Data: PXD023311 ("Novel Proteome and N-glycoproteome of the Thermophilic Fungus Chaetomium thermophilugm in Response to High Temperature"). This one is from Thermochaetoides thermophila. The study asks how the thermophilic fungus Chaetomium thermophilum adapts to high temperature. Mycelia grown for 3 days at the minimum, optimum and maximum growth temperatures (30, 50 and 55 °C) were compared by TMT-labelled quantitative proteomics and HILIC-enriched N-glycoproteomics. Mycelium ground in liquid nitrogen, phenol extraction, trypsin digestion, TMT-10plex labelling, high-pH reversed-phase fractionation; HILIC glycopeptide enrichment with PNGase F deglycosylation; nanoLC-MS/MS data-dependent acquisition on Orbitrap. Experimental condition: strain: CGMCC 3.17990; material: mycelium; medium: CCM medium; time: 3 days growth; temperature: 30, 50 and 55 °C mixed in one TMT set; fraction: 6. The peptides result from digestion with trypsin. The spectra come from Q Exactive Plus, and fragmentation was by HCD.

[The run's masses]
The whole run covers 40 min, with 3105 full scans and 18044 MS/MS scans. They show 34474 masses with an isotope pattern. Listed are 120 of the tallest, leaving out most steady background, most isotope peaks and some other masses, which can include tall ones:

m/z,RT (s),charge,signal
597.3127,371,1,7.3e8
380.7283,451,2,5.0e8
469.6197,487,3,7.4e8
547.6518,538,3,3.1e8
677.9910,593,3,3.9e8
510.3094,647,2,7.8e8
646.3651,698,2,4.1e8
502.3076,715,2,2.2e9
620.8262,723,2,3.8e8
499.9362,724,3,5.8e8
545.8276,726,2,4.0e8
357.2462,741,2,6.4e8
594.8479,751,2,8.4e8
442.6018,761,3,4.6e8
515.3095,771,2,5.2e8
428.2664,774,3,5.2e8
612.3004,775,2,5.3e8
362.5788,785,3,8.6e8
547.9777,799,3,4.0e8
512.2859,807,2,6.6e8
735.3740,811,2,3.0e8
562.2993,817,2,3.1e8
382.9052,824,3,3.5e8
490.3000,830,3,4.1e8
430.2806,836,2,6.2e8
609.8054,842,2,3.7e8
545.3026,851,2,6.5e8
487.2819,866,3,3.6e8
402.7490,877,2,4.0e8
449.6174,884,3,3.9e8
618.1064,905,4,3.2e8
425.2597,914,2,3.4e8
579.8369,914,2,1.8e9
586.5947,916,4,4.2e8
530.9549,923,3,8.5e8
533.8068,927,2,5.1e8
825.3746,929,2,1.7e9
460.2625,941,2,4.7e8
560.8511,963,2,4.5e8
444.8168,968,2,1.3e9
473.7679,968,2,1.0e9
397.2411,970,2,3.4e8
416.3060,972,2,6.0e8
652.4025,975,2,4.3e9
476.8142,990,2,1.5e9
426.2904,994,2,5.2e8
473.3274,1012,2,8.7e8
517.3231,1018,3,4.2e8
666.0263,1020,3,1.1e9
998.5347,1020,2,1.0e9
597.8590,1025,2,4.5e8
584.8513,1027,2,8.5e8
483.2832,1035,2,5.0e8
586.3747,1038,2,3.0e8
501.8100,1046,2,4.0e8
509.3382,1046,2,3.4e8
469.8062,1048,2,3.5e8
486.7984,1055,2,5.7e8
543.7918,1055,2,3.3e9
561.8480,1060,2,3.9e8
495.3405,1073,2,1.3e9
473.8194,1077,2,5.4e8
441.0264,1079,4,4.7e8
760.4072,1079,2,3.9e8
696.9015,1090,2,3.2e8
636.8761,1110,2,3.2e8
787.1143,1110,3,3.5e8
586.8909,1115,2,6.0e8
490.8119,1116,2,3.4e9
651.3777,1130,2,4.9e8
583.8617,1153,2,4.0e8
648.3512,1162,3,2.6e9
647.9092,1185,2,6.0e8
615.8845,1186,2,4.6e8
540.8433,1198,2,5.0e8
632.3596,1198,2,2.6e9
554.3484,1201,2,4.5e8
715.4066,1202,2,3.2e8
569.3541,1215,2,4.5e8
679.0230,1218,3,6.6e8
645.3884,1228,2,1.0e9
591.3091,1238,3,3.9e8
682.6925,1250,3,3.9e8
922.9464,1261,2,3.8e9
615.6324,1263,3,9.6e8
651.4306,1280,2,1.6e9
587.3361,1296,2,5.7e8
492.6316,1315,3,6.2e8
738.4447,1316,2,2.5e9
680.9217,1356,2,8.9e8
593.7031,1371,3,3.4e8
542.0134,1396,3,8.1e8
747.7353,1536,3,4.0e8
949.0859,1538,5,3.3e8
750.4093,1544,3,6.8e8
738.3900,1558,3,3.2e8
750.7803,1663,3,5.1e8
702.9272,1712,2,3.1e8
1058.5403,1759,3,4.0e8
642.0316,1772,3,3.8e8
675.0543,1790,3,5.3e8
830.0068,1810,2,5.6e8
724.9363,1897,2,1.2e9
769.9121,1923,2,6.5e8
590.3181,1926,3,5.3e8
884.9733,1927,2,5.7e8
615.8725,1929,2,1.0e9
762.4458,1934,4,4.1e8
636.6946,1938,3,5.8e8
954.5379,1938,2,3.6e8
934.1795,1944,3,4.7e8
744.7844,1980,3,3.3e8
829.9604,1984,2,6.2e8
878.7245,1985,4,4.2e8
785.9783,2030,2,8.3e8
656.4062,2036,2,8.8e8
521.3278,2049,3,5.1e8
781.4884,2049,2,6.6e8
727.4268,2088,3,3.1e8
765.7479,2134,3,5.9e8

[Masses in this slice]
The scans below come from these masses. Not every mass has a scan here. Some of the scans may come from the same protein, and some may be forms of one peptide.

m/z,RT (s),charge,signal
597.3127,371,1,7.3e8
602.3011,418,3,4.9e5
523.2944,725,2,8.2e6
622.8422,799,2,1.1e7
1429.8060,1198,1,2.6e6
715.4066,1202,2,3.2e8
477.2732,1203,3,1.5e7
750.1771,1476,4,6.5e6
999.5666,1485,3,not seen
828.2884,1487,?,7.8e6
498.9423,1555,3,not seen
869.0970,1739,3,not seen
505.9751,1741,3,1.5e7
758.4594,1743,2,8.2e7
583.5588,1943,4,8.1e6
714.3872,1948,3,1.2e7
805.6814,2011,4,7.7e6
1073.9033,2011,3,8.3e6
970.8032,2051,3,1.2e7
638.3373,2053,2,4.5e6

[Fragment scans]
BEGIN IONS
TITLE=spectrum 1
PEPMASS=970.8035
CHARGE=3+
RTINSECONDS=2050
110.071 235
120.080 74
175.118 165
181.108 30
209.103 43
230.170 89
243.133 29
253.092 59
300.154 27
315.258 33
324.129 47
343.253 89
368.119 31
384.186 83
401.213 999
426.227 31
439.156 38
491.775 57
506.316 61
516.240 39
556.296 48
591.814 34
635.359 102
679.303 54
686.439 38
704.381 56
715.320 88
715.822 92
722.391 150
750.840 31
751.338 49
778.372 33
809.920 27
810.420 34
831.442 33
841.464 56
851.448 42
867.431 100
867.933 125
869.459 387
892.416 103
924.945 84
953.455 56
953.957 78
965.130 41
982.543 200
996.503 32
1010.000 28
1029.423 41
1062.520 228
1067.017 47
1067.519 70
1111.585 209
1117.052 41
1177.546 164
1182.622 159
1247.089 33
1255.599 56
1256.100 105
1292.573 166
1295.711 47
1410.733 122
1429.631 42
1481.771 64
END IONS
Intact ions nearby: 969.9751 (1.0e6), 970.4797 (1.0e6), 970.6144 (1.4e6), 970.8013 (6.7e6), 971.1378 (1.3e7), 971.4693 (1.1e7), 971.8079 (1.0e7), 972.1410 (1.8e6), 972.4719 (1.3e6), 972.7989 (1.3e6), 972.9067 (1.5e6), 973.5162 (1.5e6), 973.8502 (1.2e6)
Identified fragments: immonium H (110.071); immonium F (120.080); y1 (175.118); AH-CO internal (181.108); AH internal (209.103); cleaved tag (230.170); IE internal (243.133); HD internal (253.092); ALD internal (300.154); a1 (315.258); DAH internal (324.129); b1 (343.253); HDN(deam) internal (368.119); y3-NH3 (384.186); y3 (401.213); DAHD internal (439.156); b2 (506.316); y4 (516.240); b3 (635.359); y5 (679.303); b4-H2O (704.381); y12++ (715.320); y12++ 13C (715.822); b4 (722.391); y13++ (750.840); y13++ 13C (751.338); y6 (778.372); b12++ (809.920); b12++ 13C (810.420); a5 (841.464); b5-H2O (851.448); b13++ (867.431); b13++ 13C (867.933); b5 (869.459); y7 (892.416); b14++ (924.945); b15++ (953.455); b15++ 13C (953.957); p-NH3+++ (965.130); b6 (982.543); b16++ (1010.000); y9 (1062.520); b17++ (1067.017); b17++ 13C (1067.519); b7 (1111.585); y10 (1177.546); b8 (1182.622); b20-NH3++ (1247.089); b20++ (1255.599); b20++ 13C (1256.100); y11 (1292.573); b9 (1295.711); b10 (1410.733); y12 (1429.631); b11 (1481.771)
Candidate sequences:
#1 (tmt)-LYESFIEALDAHDN(deam)GINVYDPER (99%)
Source protein: Putative GAMM1 protein (CTHT_0046200, G0S9K4, Chaetomium thermophilum)

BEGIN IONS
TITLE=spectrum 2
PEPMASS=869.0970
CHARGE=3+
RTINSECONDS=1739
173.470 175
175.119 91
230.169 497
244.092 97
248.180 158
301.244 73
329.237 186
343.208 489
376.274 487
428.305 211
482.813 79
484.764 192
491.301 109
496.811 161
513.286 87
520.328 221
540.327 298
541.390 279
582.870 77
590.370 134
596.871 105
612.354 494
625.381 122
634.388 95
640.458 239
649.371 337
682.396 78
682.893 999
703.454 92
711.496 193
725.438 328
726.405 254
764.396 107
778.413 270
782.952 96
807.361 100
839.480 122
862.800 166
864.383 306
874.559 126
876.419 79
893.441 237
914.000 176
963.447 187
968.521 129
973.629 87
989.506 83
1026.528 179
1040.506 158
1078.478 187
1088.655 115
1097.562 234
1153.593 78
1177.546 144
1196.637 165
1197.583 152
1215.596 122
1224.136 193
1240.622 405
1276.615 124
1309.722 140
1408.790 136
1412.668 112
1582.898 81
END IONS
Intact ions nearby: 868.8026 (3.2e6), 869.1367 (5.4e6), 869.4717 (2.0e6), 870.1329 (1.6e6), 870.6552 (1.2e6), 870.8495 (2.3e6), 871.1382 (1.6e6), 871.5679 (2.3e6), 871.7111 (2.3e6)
Identified fragments: y1 (175.119); cleaved tag (230.169); GGE internal (244.092); y3 (343.208); b3 (513.286); b4 (612.354); b5 (725.438); y7 (807.361); b6 (839.480); y8 (864.383); y9 (963.447); b7 (968.521); y10 (1078.478); y11 (1177.546); b9-H2O (1197.583); b9 (1215.596); y12 (1276.615)
Candidate sequences:
#1 (tmt)-DPAVLNEC(cam)SIVVDVGGEYDPAR picked at isotope +1 (99%)
Source protein: Putative GAMM1 protein (CTHT_0046200, G0S9K4, Chaetomium thermophilum)

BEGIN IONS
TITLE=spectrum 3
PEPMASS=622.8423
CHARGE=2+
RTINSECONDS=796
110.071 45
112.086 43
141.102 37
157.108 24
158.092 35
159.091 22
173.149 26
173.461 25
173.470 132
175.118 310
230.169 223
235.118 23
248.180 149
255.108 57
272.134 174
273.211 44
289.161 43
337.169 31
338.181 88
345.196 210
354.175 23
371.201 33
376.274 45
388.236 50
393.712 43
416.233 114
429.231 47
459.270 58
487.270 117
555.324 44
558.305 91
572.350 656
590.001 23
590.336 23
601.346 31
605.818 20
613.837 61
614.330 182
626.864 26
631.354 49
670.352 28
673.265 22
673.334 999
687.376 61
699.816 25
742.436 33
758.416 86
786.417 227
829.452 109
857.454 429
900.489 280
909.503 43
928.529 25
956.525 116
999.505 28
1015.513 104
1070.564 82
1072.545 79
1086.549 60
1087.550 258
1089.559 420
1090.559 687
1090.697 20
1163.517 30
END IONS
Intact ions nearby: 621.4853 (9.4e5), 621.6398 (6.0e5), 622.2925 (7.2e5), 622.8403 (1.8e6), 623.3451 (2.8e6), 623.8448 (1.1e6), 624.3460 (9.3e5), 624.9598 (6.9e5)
Identified fragments: immonium R-NH3 (112.086); y1-H2O (157.108); y1-NH3 (158.092); y1 (175.118); cleaved tag (230.169); y2-NH3 (272.134); y2 (289.161); b1 (345.196); y3-NH3 (371.201); b2 (416.233); y4 (459.270); b3 (487.270); y5-NH3 (555.324); b4 (558.305); y5 (572.350); p-H2O++ (613.837); p-NH3++ (614.330); y6-NH3 (670.352); b5 (673.334); y6 (687.376); y7 (758.416); b6 (786.417); y8 (829.452); b7 (857.454); y9 (900.489); a8 (928.529); b8 (956.525); b9 (1070.564)
Candidate sequences:
#1 (tmt)-DAAADIAVNR (99%)
Source protein: Phosphatidate cytidylyltransferase, mitochondrial (CTHT_0036640, G0S7K5, Chaetomium thermophilum)

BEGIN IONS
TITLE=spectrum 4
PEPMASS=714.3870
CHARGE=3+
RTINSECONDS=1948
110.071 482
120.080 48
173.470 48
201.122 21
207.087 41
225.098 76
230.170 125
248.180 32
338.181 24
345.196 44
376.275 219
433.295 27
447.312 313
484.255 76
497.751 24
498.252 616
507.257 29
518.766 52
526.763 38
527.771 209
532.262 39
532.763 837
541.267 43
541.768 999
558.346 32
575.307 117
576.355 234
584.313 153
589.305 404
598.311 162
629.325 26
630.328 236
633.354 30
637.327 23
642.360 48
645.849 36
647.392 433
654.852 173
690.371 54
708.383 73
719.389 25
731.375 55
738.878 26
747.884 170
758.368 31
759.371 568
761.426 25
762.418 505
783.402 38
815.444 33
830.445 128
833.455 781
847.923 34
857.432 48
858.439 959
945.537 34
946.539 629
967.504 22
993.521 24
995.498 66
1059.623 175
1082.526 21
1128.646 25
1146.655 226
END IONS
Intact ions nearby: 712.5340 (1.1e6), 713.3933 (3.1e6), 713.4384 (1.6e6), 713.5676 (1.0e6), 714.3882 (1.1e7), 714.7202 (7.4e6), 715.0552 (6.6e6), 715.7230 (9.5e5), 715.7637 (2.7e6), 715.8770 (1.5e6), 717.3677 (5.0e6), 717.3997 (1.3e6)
Identified fragments: immonium H (110.071); SI internal (201.122); HS-H2O internal (207.087); HS internal (225.098); cleaved tag (230.170); HSI internal (338.181); b1 (345.196); y1 (376.275); y2 (447.312); b7++ (498.252); b8-H2O++ (532.763); b8++ (541.768); y3-H2O (558.346); y3 (576.355); b9-H2O++ (589.305); b9++ (598.311); b4 (630.328); y10-H2O++ (633.354); y10++ (642.360); b10-H2O++ (645.849); y4 (647.392); b10++ (654.852); b11++ (690.371); p-H2O+++ (708.383); a5 (731.375); b12-H2O++ (738.878); b12++ (747.884); b5 (759.371); y5 (762.418); b13++ (783.402); y6-H2O (815.444); a6 (830.445); y6 (833.455); b14++ (847.923); b6 (858.439); y7 (946.539); a7 (967.504); b7 (995.498); y8 (1059.623); b8 (1082.526); y9-H2O (1128.646); y9 (1146.655)
Candidate sequences:
#1 (tmt)-DLGDEVHSILADAEAK(tmt) (99%)
Source protein: Serine/threonine-protein kinase MEC1 (CTHT_0014570, G0S1R8, Chaetomium thermophilum)

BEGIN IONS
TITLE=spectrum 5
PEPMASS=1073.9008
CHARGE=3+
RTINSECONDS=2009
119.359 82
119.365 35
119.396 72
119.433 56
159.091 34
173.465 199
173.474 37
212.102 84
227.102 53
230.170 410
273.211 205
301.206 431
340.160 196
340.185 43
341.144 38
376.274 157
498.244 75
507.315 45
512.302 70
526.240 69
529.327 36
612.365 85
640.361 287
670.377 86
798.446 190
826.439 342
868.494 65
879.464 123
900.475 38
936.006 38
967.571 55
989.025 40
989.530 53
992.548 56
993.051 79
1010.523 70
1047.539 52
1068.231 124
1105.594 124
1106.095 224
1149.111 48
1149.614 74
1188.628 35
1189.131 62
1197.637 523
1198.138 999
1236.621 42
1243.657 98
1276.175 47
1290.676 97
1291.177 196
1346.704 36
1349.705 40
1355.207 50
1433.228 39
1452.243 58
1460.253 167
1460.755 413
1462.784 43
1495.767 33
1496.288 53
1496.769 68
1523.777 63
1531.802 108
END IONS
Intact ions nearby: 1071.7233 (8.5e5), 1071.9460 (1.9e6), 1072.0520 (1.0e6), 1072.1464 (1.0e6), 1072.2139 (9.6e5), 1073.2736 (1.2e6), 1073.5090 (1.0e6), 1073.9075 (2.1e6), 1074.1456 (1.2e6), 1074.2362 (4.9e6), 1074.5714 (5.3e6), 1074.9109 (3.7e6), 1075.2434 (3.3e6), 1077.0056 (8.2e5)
Identified fragments: immonium W (159.091); PN internal (212.102); PE internal (227.102); cleaved tag (230.170); a1 (273.211); b1 (301.206); PNQ internal (340.160); PEL internal (340.185); y1 (376.274); y2 (507.315); b3 (512.302); PNQW internal (526.240); a4 (612.365); b4 (640.361); y3 (670.377); a5 (798.446); b5 (826.439); y12++ (879.464); y5 (900.475); y13++ (936.006); b15++ (989.025); b15++ 13C (989.530); y14++ (992.548); y14++ 13C (993.051); b7 (1010.523); y6 (1047.539); p-NH3+++ (1068.231); y16++ (1105.594); y16++ 13C (1106.095); y17++ (1149.111); y17++ 13C (1149.614); y18-H2O++ (1188.628); y18-NH3++ (1189.131); y18++ (1197.637); y18++ 13C (1198.138); b9 (1236.621); y8 (1243.657); y19++ (1290.676); y19++ 13C (1291.177); b10 (1349.705); y22++ (1460.253); y22++ 13C (1460.755); b11 (1462.784)
Candidate sequences:
#1 (tmt)-APNQWPSPELLPNFRPVFTEYMK(tmt) (99%)
Source protein: Fe2OG dioxygenase domain-containing protein (CTHT_0058300, G0SCS9, Chaetomium thermophilum)

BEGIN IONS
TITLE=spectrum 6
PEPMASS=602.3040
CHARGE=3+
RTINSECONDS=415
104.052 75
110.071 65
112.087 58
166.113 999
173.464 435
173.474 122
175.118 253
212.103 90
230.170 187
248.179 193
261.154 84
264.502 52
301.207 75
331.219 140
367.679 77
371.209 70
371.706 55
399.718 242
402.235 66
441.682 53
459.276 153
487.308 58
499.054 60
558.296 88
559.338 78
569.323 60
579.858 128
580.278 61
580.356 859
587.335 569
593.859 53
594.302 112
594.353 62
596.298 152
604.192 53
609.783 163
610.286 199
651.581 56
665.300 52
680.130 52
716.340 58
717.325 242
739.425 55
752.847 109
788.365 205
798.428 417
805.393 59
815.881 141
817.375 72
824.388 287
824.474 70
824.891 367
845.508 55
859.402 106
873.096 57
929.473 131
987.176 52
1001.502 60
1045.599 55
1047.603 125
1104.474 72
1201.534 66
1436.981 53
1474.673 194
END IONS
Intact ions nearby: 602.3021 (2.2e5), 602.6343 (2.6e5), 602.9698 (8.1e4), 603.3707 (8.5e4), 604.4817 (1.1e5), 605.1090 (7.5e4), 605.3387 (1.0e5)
Identified fragments: immonium M (104.052); immonium R-NH3 (112.087); y2++ (166.113); y1 (175.118); PGG internal (212.103); cleaved tag (230.170); b1 (301.207); y2 (331.219); y7++ (367.679); b3 (459.276); a4 (559.338); b4-H2O (569.323); b4 (587.335); p-H2O+++ (596.298); y13++ (609.783); y13++ 13C (610.286); y14-NH3++ (665.300); y7-H2O (716.340); y15++ (717.325); y16++ (752.847); y8-NH3 (788.365); b7 (798.428); y8 (805.393); y9-NH3 (859.402); b8 (929.473); y12-NH3 (1104.474); y13-NH3 (1201.534); b15 (1474.673)
Candidate sequences:
#1 (tmt)-AASQPGGMAAGSSGN(deam)RR (99%)
Source protein: ER membrane protein SH3 (CTHT_0067020, G0SGN8, Chaetomium thermophilum)

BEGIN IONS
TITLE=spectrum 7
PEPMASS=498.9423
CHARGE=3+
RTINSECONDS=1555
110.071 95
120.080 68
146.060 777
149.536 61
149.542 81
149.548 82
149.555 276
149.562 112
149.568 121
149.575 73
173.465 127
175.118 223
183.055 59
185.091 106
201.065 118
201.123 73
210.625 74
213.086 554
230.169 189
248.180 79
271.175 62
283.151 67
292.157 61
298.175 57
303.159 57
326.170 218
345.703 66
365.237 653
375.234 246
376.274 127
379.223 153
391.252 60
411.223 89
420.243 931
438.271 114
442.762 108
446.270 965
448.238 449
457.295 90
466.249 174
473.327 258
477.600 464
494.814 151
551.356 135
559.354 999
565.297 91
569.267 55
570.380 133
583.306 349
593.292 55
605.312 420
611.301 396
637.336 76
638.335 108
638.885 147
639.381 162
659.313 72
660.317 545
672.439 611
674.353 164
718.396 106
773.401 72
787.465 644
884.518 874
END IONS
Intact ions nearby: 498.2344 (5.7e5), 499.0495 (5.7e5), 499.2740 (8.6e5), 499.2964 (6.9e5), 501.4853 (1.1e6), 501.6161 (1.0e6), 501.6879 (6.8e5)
Identified fragments: y1 (175.118); PD-CO internal (185.091); SI internal (201.123); PD internal (213.086); cleaved tag (230.169); y2-NH3 (271.175); PDI internal (326.170); y3 (375.234); a1 (420.243); y8++ (442.762); y4 (446.270); b1 (448.238); y5 (559.354); a2 (583.306); b2-H2O (593.292); b2 (611.301); y6 (672.439); y7 (787.465); y8 (884.518)
Candidate sequences:
#1 (tmt)-W(diox)YPDILASIR (90%)
Source protein: Fe2OG dioxygenase domain-containing protein (CTHT_0058300, G0SCS9, Chaetomium thermophilum)

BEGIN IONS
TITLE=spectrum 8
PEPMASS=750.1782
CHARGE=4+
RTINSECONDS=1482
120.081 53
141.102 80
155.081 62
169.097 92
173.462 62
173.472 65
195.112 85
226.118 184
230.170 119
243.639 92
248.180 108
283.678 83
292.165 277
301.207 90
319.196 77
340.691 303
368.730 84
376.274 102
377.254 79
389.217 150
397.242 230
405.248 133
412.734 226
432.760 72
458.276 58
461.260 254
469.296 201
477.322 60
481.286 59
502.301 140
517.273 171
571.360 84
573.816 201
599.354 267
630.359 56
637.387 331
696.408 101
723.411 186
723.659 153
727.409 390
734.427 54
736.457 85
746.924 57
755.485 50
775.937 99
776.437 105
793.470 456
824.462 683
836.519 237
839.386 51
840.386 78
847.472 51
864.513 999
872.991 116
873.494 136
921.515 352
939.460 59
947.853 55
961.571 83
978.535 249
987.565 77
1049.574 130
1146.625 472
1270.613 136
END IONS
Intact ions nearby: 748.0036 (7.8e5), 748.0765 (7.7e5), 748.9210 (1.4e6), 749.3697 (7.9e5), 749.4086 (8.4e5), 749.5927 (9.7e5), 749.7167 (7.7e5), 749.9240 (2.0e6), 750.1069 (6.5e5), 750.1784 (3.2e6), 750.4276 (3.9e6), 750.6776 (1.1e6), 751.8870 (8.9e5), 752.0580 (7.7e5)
Identified fragments: PA-CO internal (141.102); GP internal (155.081); PA internal (169.097); PP internal (195.112); GAP internal (226.118); cleaved tag (230.170); PPP internal (292.165); b1 (301.207); PPPP internal (389.217); PPPI internal (405.248); y8++ (412.734); y9++ (461.260); b3 (469.296); PPPPI internal (502.301); y5 (517.273); y12++ (573.816); PPPPPI internal (599.354); y6 (630.359); b5 (637.387); y7 (727.409); b6 (736.457); y16++ (775.937); y16++ 13C (776.437); b7 (793.470); y8 (824.462); a8 (836.519); b8 (864.513); y18++ (872.991); y18++ 13C (873.494); y9 (921.515); b9 (961.571); y10 (978.535); y11 (1049.574); y12 (1146.625)
Candidate sequences:
#1 (tmt)-APAPAVGAPPPPPPPPPIPAGPPPIPSSAR picked at isotope +1 (99%)
Source protein: Putative myosin I binding protein (CTHT_0037770, G0S869, Chaetomium thermophilum)

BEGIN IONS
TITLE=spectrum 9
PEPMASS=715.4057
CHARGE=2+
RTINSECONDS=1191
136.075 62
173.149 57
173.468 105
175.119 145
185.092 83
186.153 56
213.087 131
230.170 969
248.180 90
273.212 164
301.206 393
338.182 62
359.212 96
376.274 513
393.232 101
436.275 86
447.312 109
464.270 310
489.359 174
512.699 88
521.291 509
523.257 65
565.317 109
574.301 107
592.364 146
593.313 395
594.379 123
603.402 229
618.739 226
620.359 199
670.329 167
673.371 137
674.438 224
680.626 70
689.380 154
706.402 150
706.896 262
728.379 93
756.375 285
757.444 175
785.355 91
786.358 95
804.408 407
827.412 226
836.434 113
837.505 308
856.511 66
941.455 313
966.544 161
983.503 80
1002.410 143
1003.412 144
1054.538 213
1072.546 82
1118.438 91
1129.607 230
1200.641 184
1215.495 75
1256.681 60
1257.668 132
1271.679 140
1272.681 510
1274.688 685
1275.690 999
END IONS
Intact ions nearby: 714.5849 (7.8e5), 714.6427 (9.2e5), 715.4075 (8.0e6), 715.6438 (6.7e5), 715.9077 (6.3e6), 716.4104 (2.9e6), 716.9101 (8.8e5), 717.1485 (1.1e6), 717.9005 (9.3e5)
Identified fragments: immonium Y (136.075); cleaved tag (230.170); a1 (273.212); b1 (301.206); y1 (376.274); a2 (436.275); b2 (464.270); y2 (489.359); b3 (593.313); y3 (603.402); y4 (674.438); p-H2O++ (706.402); p-NH3++ (706.896); a4 (728.379); b4 (756.375); b5 (827.412); y5 (837.505); b6 (941.455); y6 (966.544); b7 (1054.538); y7 (1129.607)
Candidate sequences:
#1 (tmt)-AYEYANLK(tmt) (99%)
Source protein: Maintenance of ploidy protein mob2 (CTHT_0052780, G0SDS1, Chaetomium thermophilum)

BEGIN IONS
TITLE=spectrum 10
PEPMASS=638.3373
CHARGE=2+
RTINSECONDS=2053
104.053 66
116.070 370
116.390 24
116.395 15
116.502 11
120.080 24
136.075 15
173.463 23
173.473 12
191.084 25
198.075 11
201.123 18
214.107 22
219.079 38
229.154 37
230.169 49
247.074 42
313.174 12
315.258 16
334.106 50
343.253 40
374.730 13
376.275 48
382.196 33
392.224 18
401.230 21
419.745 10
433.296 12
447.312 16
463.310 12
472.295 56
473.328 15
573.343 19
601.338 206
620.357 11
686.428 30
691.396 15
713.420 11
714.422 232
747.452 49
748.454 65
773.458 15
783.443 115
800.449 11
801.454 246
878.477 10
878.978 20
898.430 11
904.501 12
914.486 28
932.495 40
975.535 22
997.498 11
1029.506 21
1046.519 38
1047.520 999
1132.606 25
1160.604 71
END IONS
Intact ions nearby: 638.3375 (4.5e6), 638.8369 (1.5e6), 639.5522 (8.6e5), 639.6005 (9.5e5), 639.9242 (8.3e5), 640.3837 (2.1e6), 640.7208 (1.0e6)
Identified fragments: immonium M (104.053); y1 (116.070); SM-CO internal (191.084); LS internal (201.123); SM internal (219.079); y2 (229.154); cleaved tag (230.169); MD internal (247.074); a1 (315.258); SMD internal (334.106); b1 (343.253); b2 (472.295); a3 (573.343); b3 (601.338); a4 (686.428); b4 (714.422); a5 (773.458); b5-H2O (783.443); b5 (801.454); a6 (904.501); b6-H2O (914.486); b6 (932.495); b7-H2O (1029.506); b7 (1047.520); a8 (1132.606); b8 (1160.604)
Candidate sequences:
#1 (tmt)-LEELSMDLP (99%)
Source protein: Putative GAMM1 protein (CTHT_0046200, G0S9K4, Chaetomium thermophilum)

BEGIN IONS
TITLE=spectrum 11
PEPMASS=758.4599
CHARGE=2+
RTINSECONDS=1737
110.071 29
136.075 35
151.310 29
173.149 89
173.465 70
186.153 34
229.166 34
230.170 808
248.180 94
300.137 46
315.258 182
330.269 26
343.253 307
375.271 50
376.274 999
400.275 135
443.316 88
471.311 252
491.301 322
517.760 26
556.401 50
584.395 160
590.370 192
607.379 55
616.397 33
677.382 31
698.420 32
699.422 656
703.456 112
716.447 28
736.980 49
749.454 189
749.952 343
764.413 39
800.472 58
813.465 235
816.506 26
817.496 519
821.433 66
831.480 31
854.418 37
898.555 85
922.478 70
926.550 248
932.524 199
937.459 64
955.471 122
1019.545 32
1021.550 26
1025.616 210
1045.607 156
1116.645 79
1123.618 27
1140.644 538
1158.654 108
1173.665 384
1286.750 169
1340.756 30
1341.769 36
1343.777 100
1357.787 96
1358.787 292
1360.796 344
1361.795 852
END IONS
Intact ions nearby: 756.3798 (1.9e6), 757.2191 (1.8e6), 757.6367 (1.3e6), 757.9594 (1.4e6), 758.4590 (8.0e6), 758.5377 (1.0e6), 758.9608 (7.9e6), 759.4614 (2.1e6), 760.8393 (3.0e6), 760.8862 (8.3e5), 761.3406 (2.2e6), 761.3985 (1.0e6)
Identified fragments: cleaved tag (230.170); a1 (315.258); b1 (343.253); y1 (376.274); b2 (400.275); a3 (443.316); b3 (471.311); y2 (491.301); a4 (556.401); b4 (584.395); y3 (590.370); b5 (699.422); y4 (703.456); p-H2O++ (749.454); p-NH3++ (749.952); y5-NH3 (800.472); b6 (813.465); y5 (817.496); a7 (898.555); b7 (926.550); y6 (932.524); b8 (1025.616); y7 (1045.607); y8 (1116.645); b9-NH3 (1123.618); b9 (1140.644); y9 (1173.665)
Candidate sequences:
#1 (tmt)-LGALDNLVDK(tmt) (99%)
Source protein: Uncharacterized protein (CTHT_0043090, G0SAQ2, Chaetomium thermophilum)

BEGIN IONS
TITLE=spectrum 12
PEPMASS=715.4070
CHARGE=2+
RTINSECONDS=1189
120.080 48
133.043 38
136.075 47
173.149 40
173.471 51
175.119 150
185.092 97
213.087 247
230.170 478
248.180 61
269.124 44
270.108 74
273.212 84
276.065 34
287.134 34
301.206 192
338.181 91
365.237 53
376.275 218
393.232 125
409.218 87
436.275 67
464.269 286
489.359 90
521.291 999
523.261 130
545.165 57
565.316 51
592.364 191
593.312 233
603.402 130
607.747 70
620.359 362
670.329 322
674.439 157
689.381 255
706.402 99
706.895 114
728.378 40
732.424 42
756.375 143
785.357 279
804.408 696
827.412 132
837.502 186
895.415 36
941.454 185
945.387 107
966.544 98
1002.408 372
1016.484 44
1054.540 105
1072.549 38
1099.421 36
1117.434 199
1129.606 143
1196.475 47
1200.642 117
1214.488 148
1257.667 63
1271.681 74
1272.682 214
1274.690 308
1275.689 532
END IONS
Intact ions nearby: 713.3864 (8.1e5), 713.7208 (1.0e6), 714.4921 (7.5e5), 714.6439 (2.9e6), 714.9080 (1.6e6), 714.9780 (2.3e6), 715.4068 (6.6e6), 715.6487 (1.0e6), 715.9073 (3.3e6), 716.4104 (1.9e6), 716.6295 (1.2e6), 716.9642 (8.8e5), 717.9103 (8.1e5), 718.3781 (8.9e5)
The same precursor as scan 9 and at about the same time. Recurring here: scan 9's b7, y1, y2, y3, y4, y5, y6 and y7.
Identified fragments: immonium Y (136.075); cleaved tag (230.170); a1 (273.212); b1 (301.206); y1 (376.275); a2 (436.275); b2 (464.269); y2 (489.359); b3 (593.312); y3 (603.402); y4 (674.439); p-H2O++ (706.402); p-NH3++ (706.895); a4 (728.378); b4 (756.375); b5 (827.412); y5 (837.502); b6 (941.454); y6 (966.544); b7 (1054.540); y7 (1129.606)
Candidate sequences:
#1 (tmt)-AYEYANLK(tmt) (99%)
Source protein: Maintenance of ploidy protein mob2 (CTHT_0052780, G0SDS1, Chaetomium thermophilum)

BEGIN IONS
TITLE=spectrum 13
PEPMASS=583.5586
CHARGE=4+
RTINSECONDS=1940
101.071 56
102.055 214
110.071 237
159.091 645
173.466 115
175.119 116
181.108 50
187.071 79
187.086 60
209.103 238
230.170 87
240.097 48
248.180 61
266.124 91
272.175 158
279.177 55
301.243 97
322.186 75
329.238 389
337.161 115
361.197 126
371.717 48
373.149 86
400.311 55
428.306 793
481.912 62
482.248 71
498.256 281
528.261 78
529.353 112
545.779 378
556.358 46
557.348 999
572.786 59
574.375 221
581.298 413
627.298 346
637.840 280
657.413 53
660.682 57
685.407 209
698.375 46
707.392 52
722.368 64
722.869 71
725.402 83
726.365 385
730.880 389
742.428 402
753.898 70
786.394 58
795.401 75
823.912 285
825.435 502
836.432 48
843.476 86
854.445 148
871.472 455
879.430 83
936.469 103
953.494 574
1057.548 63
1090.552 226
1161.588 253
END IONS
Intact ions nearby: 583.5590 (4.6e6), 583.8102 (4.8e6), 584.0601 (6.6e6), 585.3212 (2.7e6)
Identified fragments: immonium Q (101.071); immonium E (102.055); immonium H (110.071); immonium W (159.091); y1 (175.119); AH-CO internal (181.108); GE internal (187.071); AH internal (209.103); cleaved tag (230.170); HQ internal (266.124); a1 (301.243); IAH internal (322.186); b1 (329.238); AHQ internal (337.161); y2 (361.197); GEW internal (373.149); a2 (400.311); b2 (428.306); y3 (498.256); a3 (529.353); y8++ (545.779); b3 (557.348); y9-NH3++ (572.786); y9++ (581.298); y4 (627.298); y10++ (637.840); a4 (657.413); b4 (685.407); y11-NH3++ (722.368); y11-NH3++ 13C (722.869); b5-NH3 (725.402); y5 (726.365); y11++ (730.880); b5 (742.428); b11++ (753.898); y12-H2O++ (786.394); y12++ (795.401); y13++ (823.912); y6 (825.435); a6 (843.476); b6-NH3 (854.445); b6 (871.472); y14-NH3++ (879.430); y7-NH3 (936.469); y7 (953.494); b7 (1057.548); y8 (1090.552); y9 (1161.588)
Candidate sequences:
#1 (tmt)-VVEQGEWIAHQVVEHWR (99%)
Source protein: Maintenance of ploidy protein mob2 (CTHT_0052780, G0SDS1, Chaetomium thermophilum)

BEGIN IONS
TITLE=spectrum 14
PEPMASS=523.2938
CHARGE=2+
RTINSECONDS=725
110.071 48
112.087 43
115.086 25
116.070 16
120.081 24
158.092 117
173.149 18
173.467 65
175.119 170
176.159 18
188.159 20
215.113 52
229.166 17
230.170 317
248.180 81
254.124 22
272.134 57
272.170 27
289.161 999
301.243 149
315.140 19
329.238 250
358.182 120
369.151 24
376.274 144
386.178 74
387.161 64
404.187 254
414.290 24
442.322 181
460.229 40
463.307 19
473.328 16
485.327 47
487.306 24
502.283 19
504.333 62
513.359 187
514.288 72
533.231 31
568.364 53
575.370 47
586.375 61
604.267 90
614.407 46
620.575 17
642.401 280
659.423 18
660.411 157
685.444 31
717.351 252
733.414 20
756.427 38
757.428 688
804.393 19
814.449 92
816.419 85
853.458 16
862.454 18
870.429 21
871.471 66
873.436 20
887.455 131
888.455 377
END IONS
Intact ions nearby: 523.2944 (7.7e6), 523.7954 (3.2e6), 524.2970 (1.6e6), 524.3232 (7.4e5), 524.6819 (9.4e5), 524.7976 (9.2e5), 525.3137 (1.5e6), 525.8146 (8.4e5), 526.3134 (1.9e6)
Identified fragments: immonium R-NH3 (112.087); y1-NH3 (158.092); y1 (175.119); y2-NH3 (215.113); cleaved tag (230.170); y3-NH3 (272.134); y3 (289.161); a1 (301.243); b1 (329.238); y4-H2O (386.178); y4-NH3 (387.161); y4 (404.187); b2 (442.322); b3 (513.359); p-H2O++ (514.288); y5 (533.231); y6 (604.267); a4 (614.407); b4 (642.401); y7 (717.351); b5 (757.428); b6 (814.449); b7-H2O (853.458); b7 (871.471)
Candidate sequences:
#1 (tmt)-VLAEN(deam)GGR (99%)
Source protein: Fe2OG dioxygenase domain-containing protein (CTHT_0058300, G0SCS9, Chaetomium thermophilum)

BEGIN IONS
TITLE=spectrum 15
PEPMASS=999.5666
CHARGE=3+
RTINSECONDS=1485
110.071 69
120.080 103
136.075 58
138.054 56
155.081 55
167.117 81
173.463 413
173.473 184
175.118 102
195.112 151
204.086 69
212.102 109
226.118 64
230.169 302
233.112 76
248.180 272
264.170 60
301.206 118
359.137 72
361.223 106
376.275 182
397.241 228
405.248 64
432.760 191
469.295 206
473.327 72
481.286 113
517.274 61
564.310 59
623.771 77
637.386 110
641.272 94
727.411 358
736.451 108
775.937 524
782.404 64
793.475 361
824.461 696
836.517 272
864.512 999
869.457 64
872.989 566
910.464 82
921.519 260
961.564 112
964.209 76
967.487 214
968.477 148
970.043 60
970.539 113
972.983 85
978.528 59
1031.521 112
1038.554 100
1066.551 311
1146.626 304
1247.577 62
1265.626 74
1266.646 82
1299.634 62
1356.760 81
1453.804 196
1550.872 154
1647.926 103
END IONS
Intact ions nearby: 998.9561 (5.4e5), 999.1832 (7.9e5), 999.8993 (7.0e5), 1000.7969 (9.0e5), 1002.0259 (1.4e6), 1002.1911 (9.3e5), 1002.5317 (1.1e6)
Identified fragments: GP internal (155.081); PP-CO internal (167.117); y1 (175.118); PP internal (195.112); GAP internal (226.118); cleaved tag (230.169); b1 (301.206); PPPI internal (405.248); b3 (469.295); y5 (517.274); b5 (637.386); y7 (727.411); b6 (736.451); y16++ (775.937); b7 (793.475); y8 (824.461); a8 (836.517); b8 (864.512); y18++ (872.989); y9 (921.519); b9 (961.564); y20++ (970.043); y20++ 13C (970.539); y10 (978.528); y12 (1146.626); y14 (1356.760); y15 (1453.804); y16 (1550.872); y17 (1647.926)
Candidate sequences:
#1 (tmt)-APAPAVGAPPPPPPPPPIPAGPPPIPSSAR (99%)
Source protein: Putative myosin I binding protein (CTHT_0037770, G0S869, Chaetomium thermophilum)

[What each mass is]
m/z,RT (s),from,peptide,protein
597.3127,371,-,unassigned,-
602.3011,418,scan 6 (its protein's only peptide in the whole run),(tmt)-AASQPGGMAAGSSGN(deam)RR,ER membrane protein SH3 (G0SGN8) (rests on one peptide)
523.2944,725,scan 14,(tmt)-VLAEN(deam)GGR,Fe2OG dioxygenase domain-containing protein (G0SCS9)
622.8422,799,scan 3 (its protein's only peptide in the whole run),(tmt)-DAAADIAVNR,"Phosphatidate cytidylyltransferase, mitochondrial (G0S7K5) (rests on one peptide)"
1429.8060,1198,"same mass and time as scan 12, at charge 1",(tmt)-AYEYANLK(tmt),Maintenance of ploidy protein mob2 (G0SDS1)
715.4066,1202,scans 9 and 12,(tmt)-AYEYANLK(tmt),Maintenance of ploidy protein mob2 (G0SDS1)
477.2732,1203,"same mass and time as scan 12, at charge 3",(tmt)-AYEYANLK(tmt),Maintenance of ploidy protein mob2 (G0SDS1)
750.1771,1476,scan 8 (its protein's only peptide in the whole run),(tmt)-APAPAVGAPPPPPPPPPIPAGPPPIPSSAR picked at isotope +1,Putative myosin I binding protein (G0S869) (rests on one peptide)
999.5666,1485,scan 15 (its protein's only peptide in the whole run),(tmt)-APAPAVGAPPPPPPPPPIPAGPPPIPSSAR,Putative myosin I binding protein (G0S869) (rests on one peptide)
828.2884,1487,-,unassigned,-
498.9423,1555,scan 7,(tmt)-W(diox)YPDILASIR,Fe2OG dioxygenase domain-containing protein (G0SCS9)
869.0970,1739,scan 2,(tmt)-DPAVLNEC(cam)SIVVDVGGEYDPAR picked at isotope +1,Putative GAMM1 protein (G0S9K4)
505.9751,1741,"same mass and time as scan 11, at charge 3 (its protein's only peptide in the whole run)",(tmt)-LGALDNLVDK(tmt),Uncharacterized protein (G0SAQ2) (rests on one peptide)
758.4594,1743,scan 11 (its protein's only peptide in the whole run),(tmt)-LGALDNLVDK(tmt),Uncharacterized protein (G0SAQ2) (rests on one peptide)
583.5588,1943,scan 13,(tmt)-VVEQGEWIAHQVVEHWR,Maintenance of ploidy protein mob2 (G0SDS1)
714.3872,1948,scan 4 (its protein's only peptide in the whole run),(tmt)-DLGDEVHSILADAEAK(tmt),Serine/threonine-protein kinase MEC1 (G0S1R8) (rests on one peptide)
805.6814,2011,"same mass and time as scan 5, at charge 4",(tmt)-APNQWPSPELLPNFRPVFTEYMK(tmt),Fe2OG dioxygenase domain-containing protein (G0SCS9)
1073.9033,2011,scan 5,(tmt)-APNQWPSPELLPNFRPVFTEYMK(tmt),Fe2OG dioxygenase domain-containing protein (G0SCS9)
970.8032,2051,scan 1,(tmt)-LYESFIEALDAHDN(deam)GINVYDPER,Putative GAMM1 protein (G0S9K4)
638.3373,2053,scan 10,(tmt)-LEELSMDLP,Putative GAMM1 protein (G0S9K4)

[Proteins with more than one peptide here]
- Scans 1, 2 and 10: 3 peptides of Putative GAMM1 protein (CTHT_0046200, G0S9K4, Chaetomium thermophilum). These scans cover residues 50-71, 127-149 and 353-361 of its 361 residues.
- Scans 5, 7 and 14: 3 peptides of Fe2OG dioxygenase domain-containing protein (CTHT_0058300, G0SCS9, Chaetomium thermophilum). These scans cover residues 120-142, 310-317 and 353-362 of its 390 residues.
- Scans 9, 12 and 13: 2 peptides of Maintenance of ploidy protein mob2 (CTHT_0052780, G0SDS1, Chaetomium thermophilum). These scans cover residues 118-134 and 323-330 of its 342 residues.